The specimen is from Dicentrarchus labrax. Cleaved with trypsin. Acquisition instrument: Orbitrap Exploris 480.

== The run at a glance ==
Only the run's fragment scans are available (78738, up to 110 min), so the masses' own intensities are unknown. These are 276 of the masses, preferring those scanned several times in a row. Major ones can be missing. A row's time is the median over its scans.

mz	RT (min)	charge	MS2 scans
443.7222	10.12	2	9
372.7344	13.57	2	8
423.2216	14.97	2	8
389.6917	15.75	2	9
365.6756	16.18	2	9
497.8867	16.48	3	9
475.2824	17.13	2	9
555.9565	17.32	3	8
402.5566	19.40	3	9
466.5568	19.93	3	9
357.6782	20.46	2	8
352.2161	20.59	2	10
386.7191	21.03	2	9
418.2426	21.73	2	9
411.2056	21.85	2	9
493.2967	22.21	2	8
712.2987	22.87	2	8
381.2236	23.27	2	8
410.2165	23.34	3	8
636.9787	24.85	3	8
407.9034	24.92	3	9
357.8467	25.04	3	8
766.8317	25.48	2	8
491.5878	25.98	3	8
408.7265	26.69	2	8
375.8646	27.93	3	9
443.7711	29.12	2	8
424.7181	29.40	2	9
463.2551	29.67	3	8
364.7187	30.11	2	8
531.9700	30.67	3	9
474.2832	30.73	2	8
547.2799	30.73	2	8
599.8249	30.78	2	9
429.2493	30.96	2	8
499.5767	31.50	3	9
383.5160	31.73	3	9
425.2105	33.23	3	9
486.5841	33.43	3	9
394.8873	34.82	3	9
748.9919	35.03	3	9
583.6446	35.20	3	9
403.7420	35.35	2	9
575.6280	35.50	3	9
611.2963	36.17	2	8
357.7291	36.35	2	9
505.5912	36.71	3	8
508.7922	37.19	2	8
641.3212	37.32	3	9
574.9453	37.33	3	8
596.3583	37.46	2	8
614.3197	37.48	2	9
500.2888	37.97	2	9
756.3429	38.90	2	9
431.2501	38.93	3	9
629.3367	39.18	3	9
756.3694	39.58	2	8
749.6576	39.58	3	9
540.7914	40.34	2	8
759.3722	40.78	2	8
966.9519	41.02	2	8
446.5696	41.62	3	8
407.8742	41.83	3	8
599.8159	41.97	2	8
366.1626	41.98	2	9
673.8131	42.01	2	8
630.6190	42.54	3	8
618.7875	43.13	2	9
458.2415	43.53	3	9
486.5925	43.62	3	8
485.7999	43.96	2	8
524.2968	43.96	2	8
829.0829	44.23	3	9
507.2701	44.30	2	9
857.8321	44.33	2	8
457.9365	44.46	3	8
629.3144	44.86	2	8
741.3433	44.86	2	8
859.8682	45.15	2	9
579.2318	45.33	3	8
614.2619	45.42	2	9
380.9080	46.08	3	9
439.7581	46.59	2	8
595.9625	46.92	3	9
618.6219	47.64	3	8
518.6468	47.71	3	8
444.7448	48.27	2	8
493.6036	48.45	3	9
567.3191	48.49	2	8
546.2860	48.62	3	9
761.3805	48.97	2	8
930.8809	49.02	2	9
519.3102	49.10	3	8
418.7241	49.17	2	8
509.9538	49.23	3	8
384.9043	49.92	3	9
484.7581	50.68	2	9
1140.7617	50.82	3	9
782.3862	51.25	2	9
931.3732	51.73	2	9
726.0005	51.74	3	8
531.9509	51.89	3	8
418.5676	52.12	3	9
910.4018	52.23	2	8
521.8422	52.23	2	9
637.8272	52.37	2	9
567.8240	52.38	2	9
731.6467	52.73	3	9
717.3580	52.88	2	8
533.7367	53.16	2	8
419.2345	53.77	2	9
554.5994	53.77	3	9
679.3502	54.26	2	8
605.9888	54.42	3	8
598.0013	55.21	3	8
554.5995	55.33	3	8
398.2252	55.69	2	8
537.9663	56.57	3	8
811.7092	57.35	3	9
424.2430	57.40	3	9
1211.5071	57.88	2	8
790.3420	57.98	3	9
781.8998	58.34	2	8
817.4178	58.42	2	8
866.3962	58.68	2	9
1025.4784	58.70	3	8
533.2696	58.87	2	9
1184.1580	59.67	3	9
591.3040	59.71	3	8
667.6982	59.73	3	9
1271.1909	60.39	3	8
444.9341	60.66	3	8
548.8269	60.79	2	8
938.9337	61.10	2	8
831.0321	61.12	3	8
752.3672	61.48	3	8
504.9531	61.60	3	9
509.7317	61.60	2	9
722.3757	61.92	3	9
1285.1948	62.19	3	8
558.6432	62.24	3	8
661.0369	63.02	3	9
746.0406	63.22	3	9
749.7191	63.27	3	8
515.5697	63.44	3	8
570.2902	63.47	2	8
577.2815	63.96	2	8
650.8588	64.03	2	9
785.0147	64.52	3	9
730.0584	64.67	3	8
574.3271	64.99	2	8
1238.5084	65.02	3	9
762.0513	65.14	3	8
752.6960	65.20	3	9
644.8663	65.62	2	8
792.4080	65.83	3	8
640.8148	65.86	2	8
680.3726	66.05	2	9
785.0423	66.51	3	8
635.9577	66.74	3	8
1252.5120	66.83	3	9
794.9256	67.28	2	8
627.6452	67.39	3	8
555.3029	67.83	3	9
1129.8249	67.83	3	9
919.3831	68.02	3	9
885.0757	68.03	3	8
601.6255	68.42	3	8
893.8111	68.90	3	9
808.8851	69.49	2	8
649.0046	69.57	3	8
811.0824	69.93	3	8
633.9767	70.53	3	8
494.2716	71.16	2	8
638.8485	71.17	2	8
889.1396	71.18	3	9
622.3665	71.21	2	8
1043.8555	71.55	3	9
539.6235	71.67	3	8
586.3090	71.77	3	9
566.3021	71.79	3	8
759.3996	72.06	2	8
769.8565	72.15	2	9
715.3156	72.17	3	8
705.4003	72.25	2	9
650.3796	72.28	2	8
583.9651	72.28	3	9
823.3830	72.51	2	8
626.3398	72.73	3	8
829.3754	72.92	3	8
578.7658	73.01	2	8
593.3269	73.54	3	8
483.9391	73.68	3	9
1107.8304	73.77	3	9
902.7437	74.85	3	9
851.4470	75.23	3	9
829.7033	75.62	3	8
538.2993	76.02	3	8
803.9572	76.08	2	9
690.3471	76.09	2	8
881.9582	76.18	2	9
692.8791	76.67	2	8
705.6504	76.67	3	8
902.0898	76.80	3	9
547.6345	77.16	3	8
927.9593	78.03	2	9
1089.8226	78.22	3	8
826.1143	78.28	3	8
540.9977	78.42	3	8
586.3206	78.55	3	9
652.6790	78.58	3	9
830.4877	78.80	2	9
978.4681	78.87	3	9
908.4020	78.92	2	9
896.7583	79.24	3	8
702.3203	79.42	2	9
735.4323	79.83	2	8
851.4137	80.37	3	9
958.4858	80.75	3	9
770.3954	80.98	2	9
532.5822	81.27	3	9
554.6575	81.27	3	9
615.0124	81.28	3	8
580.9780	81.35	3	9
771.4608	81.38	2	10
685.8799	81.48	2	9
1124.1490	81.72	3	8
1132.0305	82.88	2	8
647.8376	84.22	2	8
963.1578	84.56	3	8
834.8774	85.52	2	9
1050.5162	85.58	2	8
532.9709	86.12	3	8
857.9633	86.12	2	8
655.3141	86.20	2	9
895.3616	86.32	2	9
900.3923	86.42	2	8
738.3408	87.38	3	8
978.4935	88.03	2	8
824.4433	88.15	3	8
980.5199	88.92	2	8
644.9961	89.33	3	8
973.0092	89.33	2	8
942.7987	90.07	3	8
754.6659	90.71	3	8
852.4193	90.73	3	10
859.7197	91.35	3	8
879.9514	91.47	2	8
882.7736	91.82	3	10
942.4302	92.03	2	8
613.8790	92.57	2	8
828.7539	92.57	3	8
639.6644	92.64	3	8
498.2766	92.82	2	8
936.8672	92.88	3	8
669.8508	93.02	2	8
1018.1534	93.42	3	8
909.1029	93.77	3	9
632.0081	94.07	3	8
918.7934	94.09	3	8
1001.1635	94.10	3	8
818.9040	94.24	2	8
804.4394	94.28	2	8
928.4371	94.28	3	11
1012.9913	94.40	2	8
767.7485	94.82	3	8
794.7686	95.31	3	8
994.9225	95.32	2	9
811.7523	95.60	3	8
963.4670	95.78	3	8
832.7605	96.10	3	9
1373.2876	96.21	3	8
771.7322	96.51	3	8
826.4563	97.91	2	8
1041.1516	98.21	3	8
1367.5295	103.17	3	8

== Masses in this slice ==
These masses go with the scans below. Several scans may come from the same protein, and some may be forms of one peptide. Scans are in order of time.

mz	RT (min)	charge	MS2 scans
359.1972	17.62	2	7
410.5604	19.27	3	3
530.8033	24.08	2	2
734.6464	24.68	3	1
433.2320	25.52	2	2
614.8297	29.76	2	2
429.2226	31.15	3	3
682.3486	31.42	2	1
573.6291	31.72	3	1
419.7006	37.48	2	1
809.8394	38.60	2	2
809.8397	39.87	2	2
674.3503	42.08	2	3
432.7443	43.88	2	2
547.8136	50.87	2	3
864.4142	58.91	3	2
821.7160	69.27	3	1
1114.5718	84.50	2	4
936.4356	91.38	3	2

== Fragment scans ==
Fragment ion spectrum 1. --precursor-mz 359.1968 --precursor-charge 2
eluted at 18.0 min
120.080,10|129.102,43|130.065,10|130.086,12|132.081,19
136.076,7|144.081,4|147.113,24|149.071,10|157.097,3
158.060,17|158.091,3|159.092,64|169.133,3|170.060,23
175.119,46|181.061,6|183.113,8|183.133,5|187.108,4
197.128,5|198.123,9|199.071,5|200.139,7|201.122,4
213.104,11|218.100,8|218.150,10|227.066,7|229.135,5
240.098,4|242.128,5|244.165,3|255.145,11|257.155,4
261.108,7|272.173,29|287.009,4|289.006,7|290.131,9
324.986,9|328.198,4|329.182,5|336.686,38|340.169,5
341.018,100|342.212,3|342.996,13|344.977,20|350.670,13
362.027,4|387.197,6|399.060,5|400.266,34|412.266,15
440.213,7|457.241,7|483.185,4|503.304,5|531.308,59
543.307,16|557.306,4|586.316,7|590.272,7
Likeliest peptide: no reliable match

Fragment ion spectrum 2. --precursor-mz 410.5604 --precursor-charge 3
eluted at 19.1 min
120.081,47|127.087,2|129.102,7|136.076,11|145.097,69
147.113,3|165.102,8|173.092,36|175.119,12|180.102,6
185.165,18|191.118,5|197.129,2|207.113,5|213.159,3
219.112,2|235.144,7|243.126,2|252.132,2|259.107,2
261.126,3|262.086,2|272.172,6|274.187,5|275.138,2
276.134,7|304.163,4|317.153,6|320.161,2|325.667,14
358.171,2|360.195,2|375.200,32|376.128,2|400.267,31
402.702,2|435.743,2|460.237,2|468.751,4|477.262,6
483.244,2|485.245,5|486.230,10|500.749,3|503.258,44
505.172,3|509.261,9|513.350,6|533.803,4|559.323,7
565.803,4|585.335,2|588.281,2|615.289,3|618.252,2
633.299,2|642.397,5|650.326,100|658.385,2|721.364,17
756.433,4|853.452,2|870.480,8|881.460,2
Likeliest peptide: none found

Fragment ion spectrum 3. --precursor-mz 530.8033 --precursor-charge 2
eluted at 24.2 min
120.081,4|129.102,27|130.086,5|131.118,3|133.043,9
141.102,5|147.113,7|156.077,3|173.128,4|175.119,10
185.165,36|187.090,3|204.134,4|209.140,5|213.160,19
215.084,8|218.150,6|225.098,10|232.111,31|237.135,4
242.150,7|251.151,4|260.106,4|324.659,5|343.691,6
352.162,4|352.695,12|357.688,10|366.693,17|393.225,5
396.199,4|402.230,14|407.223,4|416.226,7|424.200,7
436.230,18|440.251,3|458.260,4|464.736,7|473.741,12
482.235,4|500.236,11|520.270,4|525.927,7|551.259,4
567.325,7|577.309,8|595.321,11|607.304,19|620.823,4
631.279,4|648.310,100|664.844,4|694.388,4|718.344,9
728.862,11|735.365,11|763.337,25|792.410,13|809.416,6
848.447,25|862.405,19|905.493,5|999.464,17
Likeliest peptide: LVLQSSTQGK, very strong, 99%
Fragment ions: 147.113 -> y1 +K, 204.134 -> y2 +G, 520.270 -> y5 +STQ, 607.304 -> y6 +S, 735.365 -> y7 +Q, 848.447 -> y8 +L, 213.160 -> b2 +LV, 129.102 -> y1-H2O, 130.086 -> y1-NH3, 185.165 -> a2

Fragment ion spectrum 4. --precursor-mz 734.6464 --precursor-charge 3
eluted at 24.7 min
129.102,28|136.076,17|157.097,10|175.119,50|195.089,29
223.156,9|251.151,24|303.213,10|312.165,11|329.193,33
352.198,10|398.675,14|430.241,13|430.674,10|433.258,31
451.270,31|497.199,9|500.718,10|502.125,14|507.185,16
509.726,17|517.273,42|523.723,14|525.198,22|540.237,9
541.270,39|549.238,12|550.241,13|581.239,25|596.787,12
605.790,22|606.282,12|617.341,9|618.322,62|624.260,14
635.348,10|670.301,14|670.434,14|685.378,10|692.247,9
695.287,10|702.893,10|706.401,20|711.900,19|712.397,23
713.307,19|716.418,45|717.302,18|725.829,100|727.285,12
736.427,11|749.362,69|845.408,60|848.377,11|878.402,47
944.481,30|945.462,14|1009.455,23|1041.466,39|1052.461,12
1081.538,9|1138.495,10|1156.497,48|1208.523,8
Likeliest peptide: HGTC[Carbamidomethyl]KEM[Oxidation]SVDYEMTSTPGR, very strong, 99%
Fragment ions: 175.119 -> y1 +R, 329.193 -> y3 +PG, 430.241 -> y4 +T, 517.273 -> y5 +S, 618.322 -> y6 +T, 749.362 -> y7 +M, 878.402 -> y8 +E, 1041.466 -> y9 +Y, 1156.497 -> y10 +D, 195.089 -> b2 +HG, 713.307 -> b6, 430.674 -> b7 2+ +M[Oxidation], 523.723 -> b9 2+ +SV, 581.239 -> b10 2+ +D, 727.285 -> b12 2+ +YE, 312.165 -> y3-NH3, 1138.495 -> y10-H2O, 695.287 -> b6-H2O, 525.198 -> internal YEMT, 136.076 -> Imm-Y

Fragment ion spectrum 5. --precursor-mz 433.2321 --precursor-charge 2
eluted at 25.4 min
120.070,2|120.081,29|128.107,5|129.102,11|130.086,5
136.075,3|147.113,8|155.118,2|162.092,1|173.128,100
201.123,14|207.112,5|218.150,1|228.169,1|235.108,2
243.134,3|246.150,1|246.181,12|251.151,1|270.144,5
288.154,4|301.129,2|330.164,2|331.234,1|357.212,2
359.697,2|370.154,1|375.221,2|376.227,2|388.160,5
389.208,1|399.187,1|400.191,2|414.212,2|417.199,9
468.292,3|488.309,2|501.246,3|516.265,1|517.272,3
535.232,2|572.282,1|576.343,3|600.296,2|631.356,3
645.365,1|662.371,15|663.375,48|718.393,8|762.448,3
Likeliest peptide: FSYHIAK, very strong, 99%
Fragment ions: 147.113 -> y1 +K, 218.150 -> y2 +A, 331.234 -> y3 +I, 468.292 -> y4 +H, 631.356 -> y5 +Y, 718.393 -> y6 +S, 359.697 -> y6 2+, 235.108 -> b2 +FS, 535.232 -> b4 +YH, 129.102 -> y1-H2O, 130.086 -> y1-NH3, 201.123 -> y2-NH3, 207.112 -> a2, 370.154 -> internal SYH-H2O, 388.160 -> internal SYH, 414.212 -> internal YHI, 501.246 -> internal SYHI, 120.081 -> Imm-F, 136.075 -> Imm-Y

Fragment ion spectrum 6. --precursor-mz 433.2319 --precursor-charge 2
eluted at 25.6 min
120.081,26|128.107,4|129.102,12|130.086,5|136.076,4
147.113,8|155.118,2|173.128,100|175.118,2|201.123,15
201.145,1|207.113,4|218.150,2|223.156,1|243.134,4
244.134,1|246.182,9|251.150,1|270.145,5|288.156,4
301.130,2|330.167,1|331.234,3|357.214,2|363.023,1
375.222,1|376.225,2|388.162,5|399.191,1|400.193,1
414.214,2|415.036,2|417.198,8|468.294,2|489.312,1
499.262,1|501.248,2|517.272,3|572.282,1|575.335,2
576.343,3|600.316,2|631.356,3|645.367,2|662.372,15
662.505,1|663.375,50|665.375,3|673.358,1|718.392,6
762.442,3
The same precursor as scan 5 and at about the same time. Recurring here: scan 5's y1, y2, y3, y4, y5 and y6.
Likeliest peptide: FSYHIAK, very strong, 99%
Fragment ions: 147.113 -> y1 +K, 218.150 -> y2 +A, 331.234 -> y3 +I, 468.294 -> y4 +H, 631.356 -> y5 +Y, 718.392 -> y6 +S, 129.102 -> y1-H2O, 130.086 -> y1-NH3, 201.123 -> y2-NH3, 207.113 -> a2, 388.162 -> internal SYH, 414.214 -> internal YHI, 501.248 -> internal SYHI, 120.081 -> Imm-F, 136.076 -> Imm-Y

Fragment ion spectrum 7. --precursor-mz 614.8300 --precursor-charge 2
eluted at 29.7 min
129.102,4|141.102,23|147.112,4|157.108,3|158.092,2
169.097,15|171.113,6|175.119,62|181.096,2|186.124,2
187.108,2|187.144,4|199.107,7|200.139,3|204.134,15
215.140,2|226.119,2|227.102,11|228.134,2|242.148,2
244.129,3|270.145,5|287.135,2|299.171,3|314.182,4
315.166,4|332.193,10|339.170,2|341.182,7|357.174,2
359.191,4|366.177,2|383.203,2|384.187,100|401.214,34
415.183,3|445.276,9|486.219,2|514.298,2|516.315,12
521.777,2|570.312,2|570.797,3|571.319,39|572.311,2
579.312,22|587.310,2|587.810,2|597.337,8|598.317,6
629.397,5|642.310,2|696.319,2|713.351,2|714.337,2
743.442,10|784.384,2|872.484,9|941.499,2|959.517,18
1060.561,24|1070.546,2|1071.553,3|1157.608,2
Likeliest peptide: APTSENLALQGK, moderate, 75% / other, very weak, 25%
Fragment ions: 147.112 -> y1 +K, 204.134 -> y2 +G, 332.193 -> y3 +Q, 445.276 -> y4 +L, 516.315 -> y5 +A, 629.397 -> y6 +L, 743.442 -> y7 +N, 872.484 -> y8 +E, 959.517 -> y9 +S, 1060.561 -> y10 +T, 1157.608 -> y11 +P, 579.312 -> y11 2+, 169.097 -> b2 +AP, 270.145 -> b3 +T, 357.174 -> b4 +S, 486.219 -> b5 +E, 713.351 -> b7 +NL, 784.384 -> b8 +A, 129.102 -> y1-H2O, 186.124 -> y2-H2O, 187.108 -> y2-NH3, 314.182 -> y3-H2O, 315.166 -> y3-NH3, 941.499 -> y9-H2O, 521.777 -> y10-H2O 2+, 570.312 -> y11-H2O 2+, 570.797 -> y11-NH3 2+, 339.170 -> b4-H2O, 696.319 -> b7-NH3, 141.102 -> a2, 242.148 -> a3, 299.171 -> internal NLA, 415.183 -> internal PTSE, 642.310 -> internal PTSENL

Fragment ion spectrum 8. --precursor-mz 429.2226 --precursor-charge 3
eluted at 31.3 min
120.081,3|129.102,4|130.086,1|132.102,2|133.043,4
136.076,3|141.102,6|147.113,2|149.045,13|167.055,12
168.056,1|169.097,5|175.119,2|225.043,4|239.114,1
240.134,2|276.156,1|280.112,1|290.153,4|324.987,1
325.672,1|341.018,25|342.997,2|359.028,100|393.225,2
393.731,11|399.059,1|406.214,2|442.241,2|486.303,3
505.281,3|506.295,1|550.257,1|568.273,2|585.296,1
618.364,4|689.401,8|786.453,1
Likeliest peptide: no confident match
Some peaks fit a peptide that may have been co-isolated: APAIVC[Carbamidomethyl]VK [z=2] - 147.113 -> y1, 169.097 -> b2, 240.134 -> b3, 406.214 -> y3, 505.281 -> y4, 618.364 -> y5, 689.401 -> y6, 786.453 -> y7

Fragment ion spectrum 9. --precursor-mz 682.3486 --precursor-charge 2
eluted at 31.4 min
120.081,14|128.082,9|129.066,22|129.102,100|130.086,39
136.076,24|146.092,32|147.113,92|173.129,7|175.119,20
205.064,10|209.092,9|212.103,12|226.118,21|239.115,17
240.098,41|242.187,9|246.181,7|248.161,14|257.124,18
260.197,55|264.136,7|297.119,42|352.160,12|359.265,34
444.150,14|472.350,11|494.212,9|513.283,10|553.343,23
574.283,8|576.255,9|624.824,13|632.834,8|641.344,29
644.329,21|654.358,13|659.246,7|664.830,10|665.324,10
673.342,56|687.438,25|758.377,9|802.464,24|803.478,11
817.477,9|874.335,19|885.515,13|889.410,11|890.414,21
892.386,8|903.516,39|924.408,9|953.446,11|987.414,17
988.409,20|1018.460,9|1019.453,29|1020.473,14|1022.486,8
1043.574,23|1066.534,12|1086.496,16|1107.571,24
Likeliest peptide: QQGM[Oxidation]TDTNIVIK, very strong, 99%
Fragment ions: 147.113 -> y1 +K, 260.197 -> y2 +I, 359.265 -> y3 +V, 472.350 -> y4 +I, 687.438 -> y6 +TN, 802.464 -> y7 +D, 903.516 -> y8 +T, 1107.571 -> y10 +GM[Oxidation], 257.124 -> b2 +QQ, 129.102 -> y1-H2O, 130.086 -> y1-NH3, 242.187 -> y2-H2O, 1043.574 -> y10-CH4SO, 239.115 -> b2-H2O, 240.098 -> b2-NH3, 297.119 -> b3-NH3, 444.150 -> b4-NH3, 659.246 -> b6-H2O, 874.335 -> b8-H2O, 987.414 -> b9-H2O, 988.409 -> b9-NH3, 1086.496 -> b10-H2O, 673.342 -> parent-H2O 2+, 205.064 -> internal GM[Oxidation]

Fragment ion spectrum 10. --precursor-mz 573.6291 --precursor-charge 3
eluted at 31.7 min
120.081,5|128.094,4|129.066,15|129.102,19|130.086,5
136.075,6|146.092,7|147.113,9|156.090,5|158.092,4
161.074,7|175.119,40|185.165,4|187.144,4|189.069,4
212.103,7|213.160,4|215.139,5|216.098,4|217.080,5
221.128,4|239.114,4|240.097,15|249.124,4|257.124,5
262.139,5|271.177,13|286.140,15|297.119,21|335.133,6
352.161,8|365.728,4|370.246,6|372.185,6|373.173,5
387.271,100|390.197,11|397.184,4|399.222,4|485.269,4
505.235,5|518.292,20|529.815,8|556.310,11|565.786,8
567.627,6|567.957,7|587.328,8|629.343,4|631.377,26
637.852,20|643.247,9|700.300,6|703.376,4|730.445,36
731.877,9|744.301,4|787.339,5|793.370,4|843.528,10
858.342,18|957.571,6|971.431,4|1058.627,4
Likeliest peptide: QQGMTDTNIVIKQDK, very strong, 99%
Fragment ions: 147.113 -> y1 +K, 262.139 -> y2 +D, 390.197 -> y3 +Q, 518.292 -> y4 +K, 631.377 -> y5 +I, 730.445 -> y6 +V, 365.728 -> y6 2+, 843.528 -> y7 +I, 957.571 -> y8 +N, 1058.627 -> y9 +T, 529.815 -> y9 2+, 587.328 -> y10 2+ +D, 637.852 -> y11 2+ +T, 703.376 -> y12 2+ +M, 731.877 -> y13 2+ +G, 257.124 -> b2 +QQ, 129.102 -> y1-H2O, 130.086 -> y1-NH3, 372.185 -> y3-H2O, 373.173 -> y3-NH3, 629.343 -> y11-NH3 2+, 239.114 -> b2-H2O, 240.097 -> b2-NH3, 297.119 -> b3-NH3, 643.247 -> b6-H2O, 744.301 -> b7-H2O, 858.342 -> b8-H2O, 971.431 -> b9-H2O, 567.627 -> parent-H2O 3+, 567.957 -> parent-NH3 3+, 161.074 -> internal GM-CO, 185.165 -> internal IV-CO, 189.069 -> internal GM, 213.160 -> internal IV, 216.098 -> internal TN, 217.080 -> internal TD, 370.246 -> internal IKQ, 485.269 -> internal IKQD

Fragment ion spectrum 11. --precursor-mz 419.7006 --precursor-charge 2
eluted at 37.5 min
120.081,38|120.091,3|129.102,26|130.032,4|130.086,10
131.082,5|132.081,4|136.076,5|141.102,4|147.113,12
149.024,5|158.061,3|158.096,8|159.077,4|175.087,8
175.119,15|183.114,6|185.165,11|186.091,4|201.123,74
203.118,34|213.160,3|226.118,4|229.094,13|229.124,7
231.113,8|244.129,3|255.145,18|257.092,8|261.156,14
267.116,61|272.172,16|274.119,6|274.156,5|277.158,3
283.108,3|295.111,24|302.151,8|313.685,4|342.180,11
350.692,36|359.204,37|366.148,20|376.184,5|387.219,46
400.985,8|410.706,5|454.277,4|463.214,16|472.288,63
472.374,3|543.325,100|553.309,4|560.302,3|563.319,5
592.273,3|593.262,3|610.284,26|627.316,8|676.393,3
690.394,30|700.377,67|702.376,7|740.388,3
Likeliest peptide: VEYADNK, weak, 40% / other, weak, 60%
Fragment ions: 147.113 -> y1 +K, 261.156 -> y2 +N, 376.184 -> y3 +D, 610.284 -> y5 +YA, 463.214 -> b4, 129.102 -> y1-H2O, 130.086 -> y1-NH3, 244.129 -> y2-NH3, 592.273 -> y5-H2O, 593.262 -> y5-NH3, 201.123 -> a2, 136.076 -> Imm-Y
Another precursor seems to contribute: M[Oxidation]FALSPR [z=2] - 175.119 -> y1, 272.172 -> y2, 295.111 -> b2, 359.204 -> y3, 366.148 -> b3, 472.288 -> y4, 543.325 -> y5, 690.394 -> y6

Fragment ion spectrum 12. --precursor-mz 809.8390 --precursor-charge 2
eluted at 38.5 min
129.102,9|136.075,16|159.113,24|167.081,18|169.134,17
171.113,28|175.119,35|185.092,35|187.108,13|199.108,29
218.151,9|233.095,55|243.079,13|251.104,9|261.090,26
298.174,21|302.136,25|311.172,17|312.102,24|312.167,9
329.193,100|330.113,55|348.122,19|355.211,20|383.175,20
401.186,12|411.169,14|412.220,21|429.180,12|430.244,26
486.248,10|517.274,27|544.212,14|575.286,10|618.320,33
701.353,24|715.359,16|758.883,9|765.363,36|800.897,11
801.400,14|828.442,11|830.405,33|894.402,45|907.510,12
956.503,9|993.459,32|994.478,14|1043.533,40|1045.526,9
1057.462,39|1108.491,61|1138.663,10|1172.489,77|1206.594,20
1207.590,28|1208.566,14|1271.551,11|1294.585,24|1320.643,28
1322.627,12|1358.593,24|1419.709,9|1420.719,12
Relative to scan 4, the neutral mass is about 583.25 Da lighter. Shared peaks include that scan's y1, y3, y4, y5 and y6.
Likeliest peptide: EMSVDYEM[Oxidation]TSTPGR, very strong, 99%
Fragment ions: 175.119 -> y1 +R, 329.193 -> y3 +PG, 430.244 -> y4 +T, 517.274 -> y5 +S, 618.320 -> y6 +T, 765.363 -> y7 +M[Oxidation], 894.402 -> y8 +E, 1057.462 -> y9 +Y, 1172.489 -> y10 +D, 1271.551 -> y11 +V, 1358.593 -> y12 +S, 261.090 -> b2 +EM, 348.122 -> b3 +S, 312.167 -> y3-NH3, 701.353 -> y7-CH4SO, 830.405 -> y8-CH4SO, 993.459 -> y9-CH4SO, 1108.491 -> y10-CH4SO, 1294.585 -> y12-CH4SO, 243.079 -> b2-H2O, 330.113 -> b3-H2O, 429.180 -> b4-H2O, 544.212 -> b5-H2O, 233.095 -> a2, 159.113 -> internal SV-CO, 171.113 -> internal TP-CO, 187.108 -> internal SV, 199.108 -> internal TP, 302.136 -> internal SVD, 136.075 -> Imm-Y

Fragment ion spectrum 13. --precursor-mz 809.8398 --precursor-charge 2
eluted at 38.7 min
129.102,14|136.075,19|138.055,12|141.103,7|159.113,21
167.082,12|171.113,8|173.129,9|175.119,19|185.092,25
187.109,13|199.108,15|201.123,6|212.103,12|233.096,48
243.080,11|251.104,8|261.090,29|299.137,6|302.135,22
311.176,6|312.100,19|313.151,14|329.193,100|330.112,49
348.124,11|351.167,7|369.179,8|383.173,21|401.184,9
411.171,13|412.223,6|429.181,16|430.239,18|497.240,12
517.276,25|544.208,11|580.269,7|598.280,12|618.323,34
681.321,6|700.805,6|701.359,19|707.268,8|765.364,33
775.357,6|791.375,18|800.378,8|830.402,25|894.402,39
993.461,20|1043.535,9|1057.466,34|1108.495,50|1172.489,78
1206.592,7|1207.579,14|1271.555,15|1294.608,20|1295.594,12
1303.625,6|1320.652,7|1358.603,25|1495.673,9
Same precursor as scan 12 and at about the same time. Shared peaks include that scan's y5, y6, y7, y8, y9, y10, y11 and y12.
Likeliest peptide: EMSVDYEM[Oxidation]TSTPGR, very strong, 99%
Fragment ions: 175.119 -> y1 +R, 329.193 -> y3 +PG, 430.239 -> y4 +T, 517.276 -> y5 +S, 618.323 -> y6 +T, 765.364 -> y7 +M[Oxidation], 894.402 -> y8 +E, 1057.466 -> y9 +Y, 1172.489 -> y10 +D, 1271.555 -> y11 +V, 1358.603 -> y12 +S, 261.090 -> b2 +EM, 348.124 -> b3 +S, 412.223 -> y4-H2O, 701.359 -> y7-CH4SO, 830.402 -> y8-CH4SO, 993.461 -> y9-CH4SO, 1108.495 -> y10-CH4SO, 243.080 -> b2-H2O, 330.112 -> b3-H2O, 429.181 -> b4-H2O, 544.208 -> b5-H2O, 707.268 -> b6-H2O, 233.096 -> a2, 159.113 -> internal SV-CO, 171.113 -> internal TP-CO, 187.109 -> internal SV, 199.108 -> internal TP, 302.135 -> internal SVD, 136.075 -> Imm-Y

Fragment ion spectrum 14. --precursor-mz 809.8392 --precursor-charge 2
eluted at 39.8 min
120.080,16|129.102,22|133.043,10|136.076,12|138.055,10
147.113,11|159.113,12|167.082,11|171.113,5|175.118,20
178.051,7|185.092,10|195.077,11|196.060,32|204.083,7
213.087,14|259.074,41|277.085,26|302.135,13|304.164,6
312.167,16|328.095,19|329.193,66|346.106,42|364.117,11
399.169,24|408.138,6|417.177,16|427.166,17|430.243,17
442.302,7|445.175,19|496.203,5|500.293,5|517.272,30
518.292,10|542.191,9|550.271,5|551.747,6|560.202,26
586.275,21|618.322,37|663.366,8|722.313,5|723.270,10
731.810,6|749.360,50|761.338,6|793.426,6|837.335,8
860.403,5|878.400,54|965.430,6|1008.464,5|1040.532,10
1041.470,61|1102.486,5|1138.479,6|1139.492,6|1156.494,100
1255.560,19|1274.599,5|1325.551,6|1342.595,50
Same precursor as scan 12. A modification may sit on another residue here, which would move the fragments between the two sites. Recurring here: scan 12's y1, y3, y4, y5 and y6.
Likeliest peptide: EM[Oxidation]SVDYEMTSTPGR, very strong, 99%
Fragment ions: 175.118 -> y1 +R, 329.193 -> y3 +PG, 430.243 -> y4 +T, 517.272 -> y5 +S, 618.322 -> y6 +T, 749.360 -> y7 +M, 878.400 -> y8 +E, 1041.470 -> y9 +Y, 1156.494 -> y10 +D, 1255.560 -> y11 +V, 1342.595 -> y12 +S, 277.085 -> b2 +EM[Oxidation], 364.117 -> b3 +S, 312.167 -> y3-NH3, 1138.479 -> y10-H2O, 213.087 -> b2-CH4SO, 259.074 -> b2-H2O, 346.106 -> b3-H2O, 445.175 -> b4-H2O, 560.202 -> b5-H2O, 723.270 -> b6-H2O, 302.135 -> internal SVD, 408.138 -> internal DYE, 136.076 -> Imm-Y, 1139.492 -> y10-H2O iso1

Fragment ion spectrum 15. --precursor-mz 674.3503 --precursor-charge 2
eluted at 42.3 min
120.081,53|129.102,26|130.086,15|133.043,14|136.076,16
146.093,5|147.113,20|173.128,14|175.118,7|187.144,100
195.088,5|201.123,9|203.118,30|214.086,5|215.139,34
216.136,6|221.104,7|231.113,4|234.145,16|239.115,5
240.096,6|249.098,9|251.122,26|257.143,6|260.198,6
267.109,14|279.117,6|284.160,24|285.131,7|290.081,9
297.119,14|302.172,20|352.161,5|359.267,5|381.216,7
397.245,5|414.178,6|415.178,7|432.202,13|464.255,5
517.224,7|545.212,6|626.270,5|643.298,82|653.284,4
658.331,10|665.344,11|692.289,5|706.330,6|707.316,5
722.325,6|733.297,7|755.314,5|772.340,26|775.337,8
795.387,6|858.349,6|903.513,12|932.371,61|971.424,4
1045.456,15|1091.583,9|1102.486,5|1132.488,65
Against scan 9, this peptide measures about 16.00 Da lighter. The peaks in common include scan 9's y1, y2, y3 and y8. Moved by the same mass: scan 9's y10 to 1091.583.
Likeliest peptide: QQGMTDTNIVIK, strong, 90%
Fragment ions: 147.113 -> y1 +K, 260.198 -> y2 +I, 359.267 -> y3 +V, 903.513 -> y8, 1091.583 -> y10 +GM, 129.102 -> y1-H2O, 130.086 -> y1-NH3, 239.115 -> b2-H2O, 240.096 -> b2-NH3, 297.119 -> b3-NH3, 858.349 -> b8-H2O, 971.424 -> b9-H2O, 665.344 -> parent-H2O 2+
Another precursor seems to contribute: TLSLC[Carbamidomethyl]EPNPC[Carbamidomethyl]R [z=2] - 175.118 -> y1, 215.139 -> b2, 302.172 -> b3, 432.202 -> y3, 643.298 -> y5, 772.340 -> y6, 932.371 -> y7, 1045.456 -> y8, 1132.488 -> y9

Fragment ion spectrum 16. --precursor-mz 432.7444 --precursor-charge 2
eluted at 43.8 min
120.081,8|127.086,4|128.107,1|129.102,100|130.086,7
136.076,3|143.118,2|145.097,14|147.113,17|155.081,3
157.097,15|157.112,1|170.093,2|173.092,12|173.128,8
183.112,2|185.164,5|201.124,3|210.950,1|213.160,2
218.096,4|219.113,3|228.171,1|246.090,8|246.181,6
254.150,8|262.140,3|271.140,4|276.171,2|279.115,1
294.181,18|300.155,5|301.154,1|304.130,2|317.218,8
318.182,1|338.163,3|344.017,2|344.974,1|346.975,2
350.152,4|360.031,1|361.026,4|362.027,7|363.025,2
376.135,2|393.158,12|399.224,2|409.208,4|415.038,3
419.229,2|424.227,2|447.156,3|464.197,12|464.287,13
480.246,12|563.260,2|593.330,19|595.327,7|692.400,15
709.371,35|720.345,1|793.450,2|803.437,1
Likeliest peptide: ATVLADFK, very strong, 99%
Fragment ions: 147.113 -> y1 +K, 294.181 -> y2 +F, 409.208 -> y3 +D, 480.246 -> y4 +A, 593.330 -> y5 +L, 692.400 -> y6 +V, 793.450 -> y7 +T, 173.092 -> b2 +AT, 129.102 -> y1-H2O, 130.086 -> y1-NH3, 276.171 -> y2-H2O, 155.081 -> b2-H2O, 254.150 -> b3-H2O, 145.097 -> a2, 424.227 -> parent-NH3 2+, 300.155 -> internal LAD, 399.224 -> internal VLAD, 120.081 -> Imm-F

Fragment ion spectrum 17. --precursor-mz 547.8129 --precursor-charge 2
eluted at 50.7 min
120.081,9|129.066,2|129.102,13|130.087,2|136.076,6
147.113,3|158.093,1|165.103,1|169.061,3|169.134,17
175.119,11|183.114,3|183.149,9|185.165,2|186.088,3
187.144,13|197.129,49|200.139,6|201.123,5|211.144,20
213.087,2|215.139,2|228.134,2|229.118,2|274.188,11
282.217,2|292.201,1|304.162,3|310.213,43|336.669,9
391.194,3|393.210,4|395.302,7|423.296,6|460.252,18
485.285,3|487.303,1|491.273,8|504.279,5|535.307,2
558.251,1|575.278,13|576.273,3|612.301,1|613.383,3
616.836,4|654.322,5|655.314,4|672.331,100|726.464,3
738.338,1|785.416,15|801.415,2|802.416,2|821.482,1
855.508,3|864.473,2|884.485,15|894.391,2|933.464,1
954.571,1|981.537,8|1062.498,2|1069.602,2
Likeliest peptide: LPVSSPIPER, weak, 55% / other, weak, 45%
Fragment ions: 175.119 -> y1 +R, 304.162 -> y2 +E, 785.416 -> y7, 393.210 -> y7 2+, 884.485 -> y8 +V, 981.537 -> y9 +P, 491.273 -> y9 2+, 211.144 -> b2 +LP, 310.213 -> b3 +V, 158.093 -> y1-NH3, 292.201 -> b3-H2O, 183.149 -> a2, 282.217 -> a3

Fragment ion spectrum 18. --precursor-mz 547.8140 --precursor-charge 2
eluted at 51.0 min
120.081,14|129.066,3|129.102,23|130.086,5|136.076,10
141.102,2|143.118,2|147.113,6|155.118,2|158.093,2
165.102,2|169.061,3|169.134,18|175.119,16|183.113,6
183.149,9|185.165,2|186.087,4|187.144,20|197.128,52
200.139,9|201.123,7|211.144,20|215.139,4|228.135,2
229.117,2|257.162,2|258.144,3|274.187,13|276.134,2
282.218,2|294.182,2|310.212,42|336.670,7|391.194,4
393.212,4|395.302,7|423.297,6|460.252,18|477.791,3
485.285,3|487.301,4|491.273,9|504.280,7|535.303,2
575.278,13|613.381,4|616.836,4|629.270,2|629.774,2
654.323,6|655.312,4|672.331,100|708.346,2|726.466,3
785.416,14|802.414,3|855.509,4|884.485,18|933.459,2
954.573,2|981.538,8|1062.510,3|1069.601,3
Likeliest peptide: LPVSSPIPER, weak, 45% / other, weak, 55%
Fragment ions: 175.119 -> y1 +R, 785.416 -> y7, 393.212 -> y7 2+, 884.485 -> y8 +V, 981.538 -> y9 +P, 491.273 -> y9 2+, 211.144 -> b2 +LP, 310.212 -> b3 +V, 158.093 -> y1-NH3, 183.149 -> a2, 282.218 -> a3

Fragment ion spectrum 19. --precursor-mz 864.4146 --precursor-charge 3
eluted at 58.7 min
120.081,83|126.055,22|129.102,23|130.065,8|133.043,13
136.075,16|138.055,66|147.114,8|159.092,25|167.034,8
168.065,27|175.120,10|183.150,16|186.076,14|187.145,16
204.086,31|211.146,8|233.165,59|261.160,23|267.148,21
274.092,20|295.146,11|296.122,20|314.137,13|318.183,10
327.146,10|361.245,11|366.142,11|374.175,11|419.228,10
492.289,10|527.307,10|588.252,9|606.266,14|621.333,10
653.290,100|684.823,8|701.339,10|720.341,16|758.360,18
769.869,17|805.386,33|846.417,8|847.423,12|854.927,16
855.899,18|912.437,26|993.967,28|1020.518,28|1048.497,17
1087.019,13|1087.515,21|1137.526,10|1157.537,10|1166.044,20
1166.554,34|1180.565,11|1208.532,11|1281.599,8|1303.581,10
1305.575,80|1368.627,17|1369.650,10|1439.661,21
Likeliest peptide: FLGTWYDVAVASTC[Carbamidomethyl]PHMQSHRK, very strong, 99%
Fragment ions: 147.114 -> y1 +K, 527.307 -> y4 +SHR, 1020.518 -> y8, 1180.565 -> y9 +C[Carbamidomethyl], 1281.599 -> y10 +T, 1368.627 -> y11 +S, 684.823 -> y11 2+, 1439.661 -> y12 +A, 720.341 -> y12 2+, 769.869 -> y13 2+ +V, 805.386 -> y14 2+ +A, 854.927 -> y15 2+ +V, 912.437 -> y16 2+ +D, 993.967 -> y17 2+ +Y, 1087.019 -> y18 2+ +W, 1137.526 -> y19 2+ +T, 1166.044 -> y20 2+ +G, 261.160 -> b2 +FL, 318.183 -> b3 +G, 419.228 -> b4 +T, 129.102 -> y1-H2O, 846.417 -> y15-NH3 2+, 1157.537 -> y20-NH3 2+, 233.165 -> a2, 120.081 -> Imm-F, 133.043 -> Imm-C(cam), 136.075 -> Imm-Y, 159.092 -> Imm-W, 1087.515 -> y18 2+ iso1, 1166.554 -> y20 2+ iso1

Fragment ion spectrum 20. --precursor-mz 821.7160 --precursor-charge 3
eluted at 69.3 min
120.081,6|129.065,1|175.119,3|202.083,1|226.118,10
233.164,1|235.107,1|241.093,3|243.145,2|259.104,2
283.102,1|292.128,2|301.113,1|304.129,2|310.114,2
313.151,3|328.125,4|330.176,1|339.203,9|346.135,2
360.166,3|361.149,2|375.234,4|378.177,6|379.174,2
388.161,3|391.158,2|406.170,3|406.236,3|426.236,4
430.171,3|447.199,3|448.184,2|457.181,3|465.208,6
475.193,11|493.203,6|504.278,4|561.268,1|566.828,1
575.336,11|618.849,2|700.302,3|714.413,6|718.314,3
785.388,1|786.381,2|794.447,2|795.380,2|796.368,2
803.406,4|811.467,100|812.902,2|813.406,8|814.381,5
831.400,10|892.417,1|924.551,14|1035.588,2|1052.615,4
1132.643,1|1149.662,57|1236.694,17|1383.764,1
Likeliest peptide: FLGTWYDVAVASTC[Carbamidomethyl]PHMQSHR, weak, 60% / other, weak, 40%
Fragment ions: 175.119 -> y1 +R, 795.380 -> y6, 892.417 -> y7 +P, 243.145 -> b2-H2O, 233.164 -> a2, 120.081 -> Imm-F
Another precursor seems to contribute: GGSGFSPQLPPIETVR [z=2] - 202.083 -> b3, 259.104 -> b4, 375.234 -> y3, 406.170 -> b5, 493.203 -> b6, 504.278 -> y4, 714.413 -> y6, 718.314 -> b8, 811.467 -> y7, 831.400 -> b9, 924.551 -> y8, 1052.615 -> y9, 1149.662 -> y10, 1236.694 -> y11, 1383.764 -> y12

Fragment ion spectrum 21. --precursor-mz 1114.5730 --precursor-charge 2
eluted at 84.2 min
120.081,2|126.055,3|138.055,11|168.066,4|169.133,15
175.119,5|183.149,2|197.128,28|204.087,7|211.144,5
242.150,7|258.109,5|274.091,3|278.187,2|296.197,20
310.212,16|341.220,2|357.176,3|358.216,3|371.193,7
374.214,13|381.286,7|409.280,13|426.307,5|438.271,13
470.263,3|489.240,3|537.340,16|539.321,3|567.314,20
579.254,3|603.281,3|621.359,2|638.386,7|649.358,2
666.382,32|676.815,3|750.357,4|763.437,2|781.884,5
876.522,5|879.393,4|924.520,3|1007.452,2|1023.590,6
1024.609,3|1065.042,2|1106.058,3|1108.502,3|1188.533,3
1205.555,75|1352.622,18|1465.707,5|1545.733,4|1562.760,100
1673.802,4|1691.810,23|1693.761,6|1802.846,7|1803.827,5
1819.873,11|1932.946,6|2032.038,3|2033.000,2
Likeliest peptide: VPVLQEPLFPTQENFDQAR, very strong, 99%
Fragment ions: 175.119 -> y1 +R, 374.214 -> y3 +QA, 489.240 -> y4 +D, 750.357 -> y6 +NF, 879.393 -> y7 +E, 1007.452 -> y8 +Q, 1108.502 -> y9 +T, 1205.555 -> y10 +P, 603.281 -> y10 2+, 1352.622 -> y11 +F, 676.815 -> y11 2+, 1465.707 -> y12 +L, 1562.760 -> y13 +P, 781.884 -> y13 2+, 1691.810 -> y14 +E, 1819.873 -> y15 +Q, 1932.946 -> y16 +L, 1065.042 -> y18 2+ +PV, 197.128 -> b2 +VP, 296.197 -> b3 +V, 409.280 -> b4 +L, 537.340 -> b5 +Q, 666.382 -> b6 +E, 763.437 -> b7 +P, 876.522 -> b8 +L, 1023.590 -> b9 +F, 1188.533 -> y10-NH3, 1545.733 -> y13-NH3, 1673.802 -> y14-H2O, 1802.846 -> y15-NH3, 278.187 -> b3-H2O, 649.358 -> b6-NH3, 169.133 -> a2, 381.286 -> a4, 638.386 -> a6, 1106.058 -> parent-NH3 2+, 183.149 -> internal PL-CO, 211.144 -> internal PL, 242.150 -> internal LQ, 258.109 -> internal QE, 310.212 -> internal PVL, 341.220 -> internal VLQ, 371.193 -> internal LQE, 438.271 -> internal PVLQ, 470.263 -> internal VLQE, 567.314 -> internal PVLQE, 120.081 -> Imm-F

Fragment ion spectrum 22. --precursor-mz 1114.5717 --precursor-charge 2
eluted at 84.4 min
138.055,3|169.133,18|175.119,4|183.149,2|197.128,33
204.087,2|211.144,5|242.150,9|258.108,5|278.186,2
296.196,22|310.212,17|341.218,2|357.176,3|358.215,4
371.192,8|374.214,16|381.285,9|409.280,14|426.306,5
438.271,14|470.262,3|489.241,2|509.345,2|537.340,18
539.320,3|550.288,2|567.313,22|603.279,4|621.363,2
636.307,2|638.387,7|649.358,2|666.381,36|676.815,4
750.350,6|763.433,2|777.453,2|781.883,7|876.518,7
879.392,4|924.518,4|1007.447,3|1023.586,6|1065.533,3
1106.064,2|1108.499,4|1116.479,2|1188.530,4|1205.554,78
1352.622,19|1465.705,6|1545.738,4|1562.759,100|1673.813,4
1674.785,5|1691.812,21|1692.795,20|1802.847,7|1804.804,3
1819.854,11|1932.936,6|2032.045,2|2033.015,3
The same precursor as scan 21 and at about the same time. The peaks in common include scan 21's y11, y11 2+, y12, y13, y13 2+, y14, y15 and y16.
Likeliest peptide: VPVLQEPLFPTQENFDQAR, very strong, 99%
Fragment ions: 175.119 -> y1 +R, 374.214 -> y3 +QA, 489.241 -> y4 +D, 636.307 -> y5 +F, 750.350 -> y6 +N, 879.392 -> y7 +E, 1007.447 -> y8 +Q, 1108.499 -> y9 +T, 1205.554 -> y10 +P, 603.279 -> y10 2+, 1352.622 -> y11 +F, 676.815 -> y11 2+, 1465.705 -> y12 +L, 1562.759 -> y13 +P, 781.883 -> y13 2+, 1691.812 -> y14 +E, 1819.854 -> y15 +Q, 1932.936 -> y16 +L, 197.128 -> b2 +VP, 296.196 -> b3 +V, 409.280 -> b4 +L, 537.340 -> b5 +Q, 666.381 -> b6 +E, 763.433 -> b7 +P, 876.518 -> b8 +L, 1023.586 -> b9 +F, 1188.530 -> y10-NH3, 1545.738 -> y13-NH3, 1674.785 -> y14-NH3, 1802.847 -> y15-NH3, 278.186 -> b3-H2O, 649.358 -> b6-NH3, 169.133 -> a2, 381.285 -> a4, 509.345 -> a5, 638.387 -> a6, 1106.064 -> parent-NH3 2+, 183.149 -> internal PL-CO, 211.144 -> internal PL, 242.150 -> internal LQ, 258.108 -> internal QE, 310.212 -> internal PVL, 341.218 -> internal VLQ, 358.215 -> internal PLF, 371.192 -> internal LQE, 438.271 -> internal PVLQ, 470.262 -> internal VLQE, 567.313 -> internal PVLQE

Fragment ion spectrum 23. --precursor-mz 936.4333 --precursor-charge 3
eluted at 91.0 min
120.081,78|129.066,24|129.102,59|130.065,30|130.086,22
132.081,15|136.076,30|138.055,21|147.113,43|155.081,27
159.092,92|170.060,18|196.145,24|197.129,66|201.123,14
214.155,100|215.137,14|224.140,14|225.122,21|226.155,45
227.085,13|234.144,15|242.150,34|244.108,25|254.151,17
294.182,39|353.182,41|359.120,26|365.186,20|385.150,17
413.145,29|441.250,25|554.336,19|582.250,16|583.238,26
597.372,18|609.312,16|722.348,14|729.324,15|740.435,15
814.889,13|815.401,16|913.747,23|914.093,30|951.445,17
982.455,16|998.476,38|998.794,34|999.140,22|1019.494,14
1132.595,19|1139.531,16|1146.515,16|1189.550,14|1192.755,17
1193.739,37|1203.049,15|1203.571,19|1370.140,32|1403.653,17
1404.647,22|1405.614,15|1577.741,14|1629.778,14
Likeliest peptide: WGADVDSYVVHTNYNEYAIMIMSK selected as M+1, strong, 90%
Fragment ions: 147.113 -> y1 +K, 234.144 -> y2 +S, 365.186 -> y3 +M, 609.312 -> y5 +MI, 1577.741 -> y13, 1139.531 -> y19 2+, 244.108 -> b2 +WG, 129.102 -> y1-H2O, 130.086 -> y1-NH3, 353.182 -> y6-NH3 2+, 1403.653 -> parent 2+, 136.076 -> Imm-Y, 159.092 -> Imm-W

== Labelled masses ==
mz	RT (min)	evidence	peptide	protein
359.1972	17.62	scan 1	no label	-
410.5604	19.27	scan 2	no label	-
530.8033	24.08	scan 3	LVLQSSTQGK	Protein AMBP (A0A8P4GKL5)
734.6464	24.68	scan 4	HGTC[Carbamidomethyl]KEM[Oxidation]SVDYEMTSTPGR	Protein AMBP (A0A8P4GKL5)
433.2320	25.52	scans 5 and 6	FSYHIAK	Protein AMBP (A0A8P4GKL5)
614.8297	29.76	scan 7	APTSENLALQGK (uncertain)	-
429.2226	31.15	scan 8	no label	-
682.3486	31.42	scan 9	QQGM[Oxidation]TDTNIVIK	Protein AMBP (A0A8P4GKL5)
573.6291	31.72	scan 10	QQGMTDTNIVIKQDK	Protein AMBP (A0A8P4GKL5)
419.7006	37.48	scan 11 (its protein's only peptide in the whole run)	VEYADNK (only a guess)	def6c, if the peptide is right (rests on one peptide)
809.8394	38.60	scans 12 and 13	EMSVDYEM[Oxidation]TSTPGR	Protein AMBP (A0A8P4GKL5)
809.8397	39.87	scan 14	EM[Oxidation]SVDYEMTSTPGR	Protein AMBP (A0A8P4GKL5)
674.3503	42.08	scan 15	QQGMTDTNIVIK	Protein AMBP (A0A8P4GKL5)
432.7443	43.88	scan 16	ATVLADFK	Protein AMBP (A0A8P4GKL5)
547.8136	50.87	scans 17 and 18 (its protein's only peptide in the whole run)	LPVSSPIPER (uncertain)	ext2, if the peptide is right (rests on one peptide)
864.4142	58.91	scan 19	FLGTWYDVAVASTC[Carbamidomethyl]PHMQSHRK	Protein AMBP (A0A8P4GKL5)
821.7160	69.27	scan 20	FLGTWYDVAVASTC[Carbamidomethyl]PHMQSHR (uncertain)	Protein AMBP (A0A8P4GKL5), if the peptide is right
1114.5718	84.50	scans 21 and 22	VPVLQEPLFPTQENFDQAR	Protein AMBP (A0A8P4GKL5)
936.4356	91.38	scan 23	WGADVDSYVVHTNYNEYAIMIMSK selected as M+1	Protein AMBP (A0A8P4GKL5)

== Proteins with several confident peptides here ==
- Scans 3, 4, 5, 6, 9, 10, 12, 13, 14, 15, 16, 19, 21, 22 and 23: 10 peptides of Protein AMBP (LOC127370529, A0A8P4GKL5). These scans cover residues 22-62, 69-78, 88-137, 159-166 and 171-185 of its 356 residues. Scan 20 may belong here too.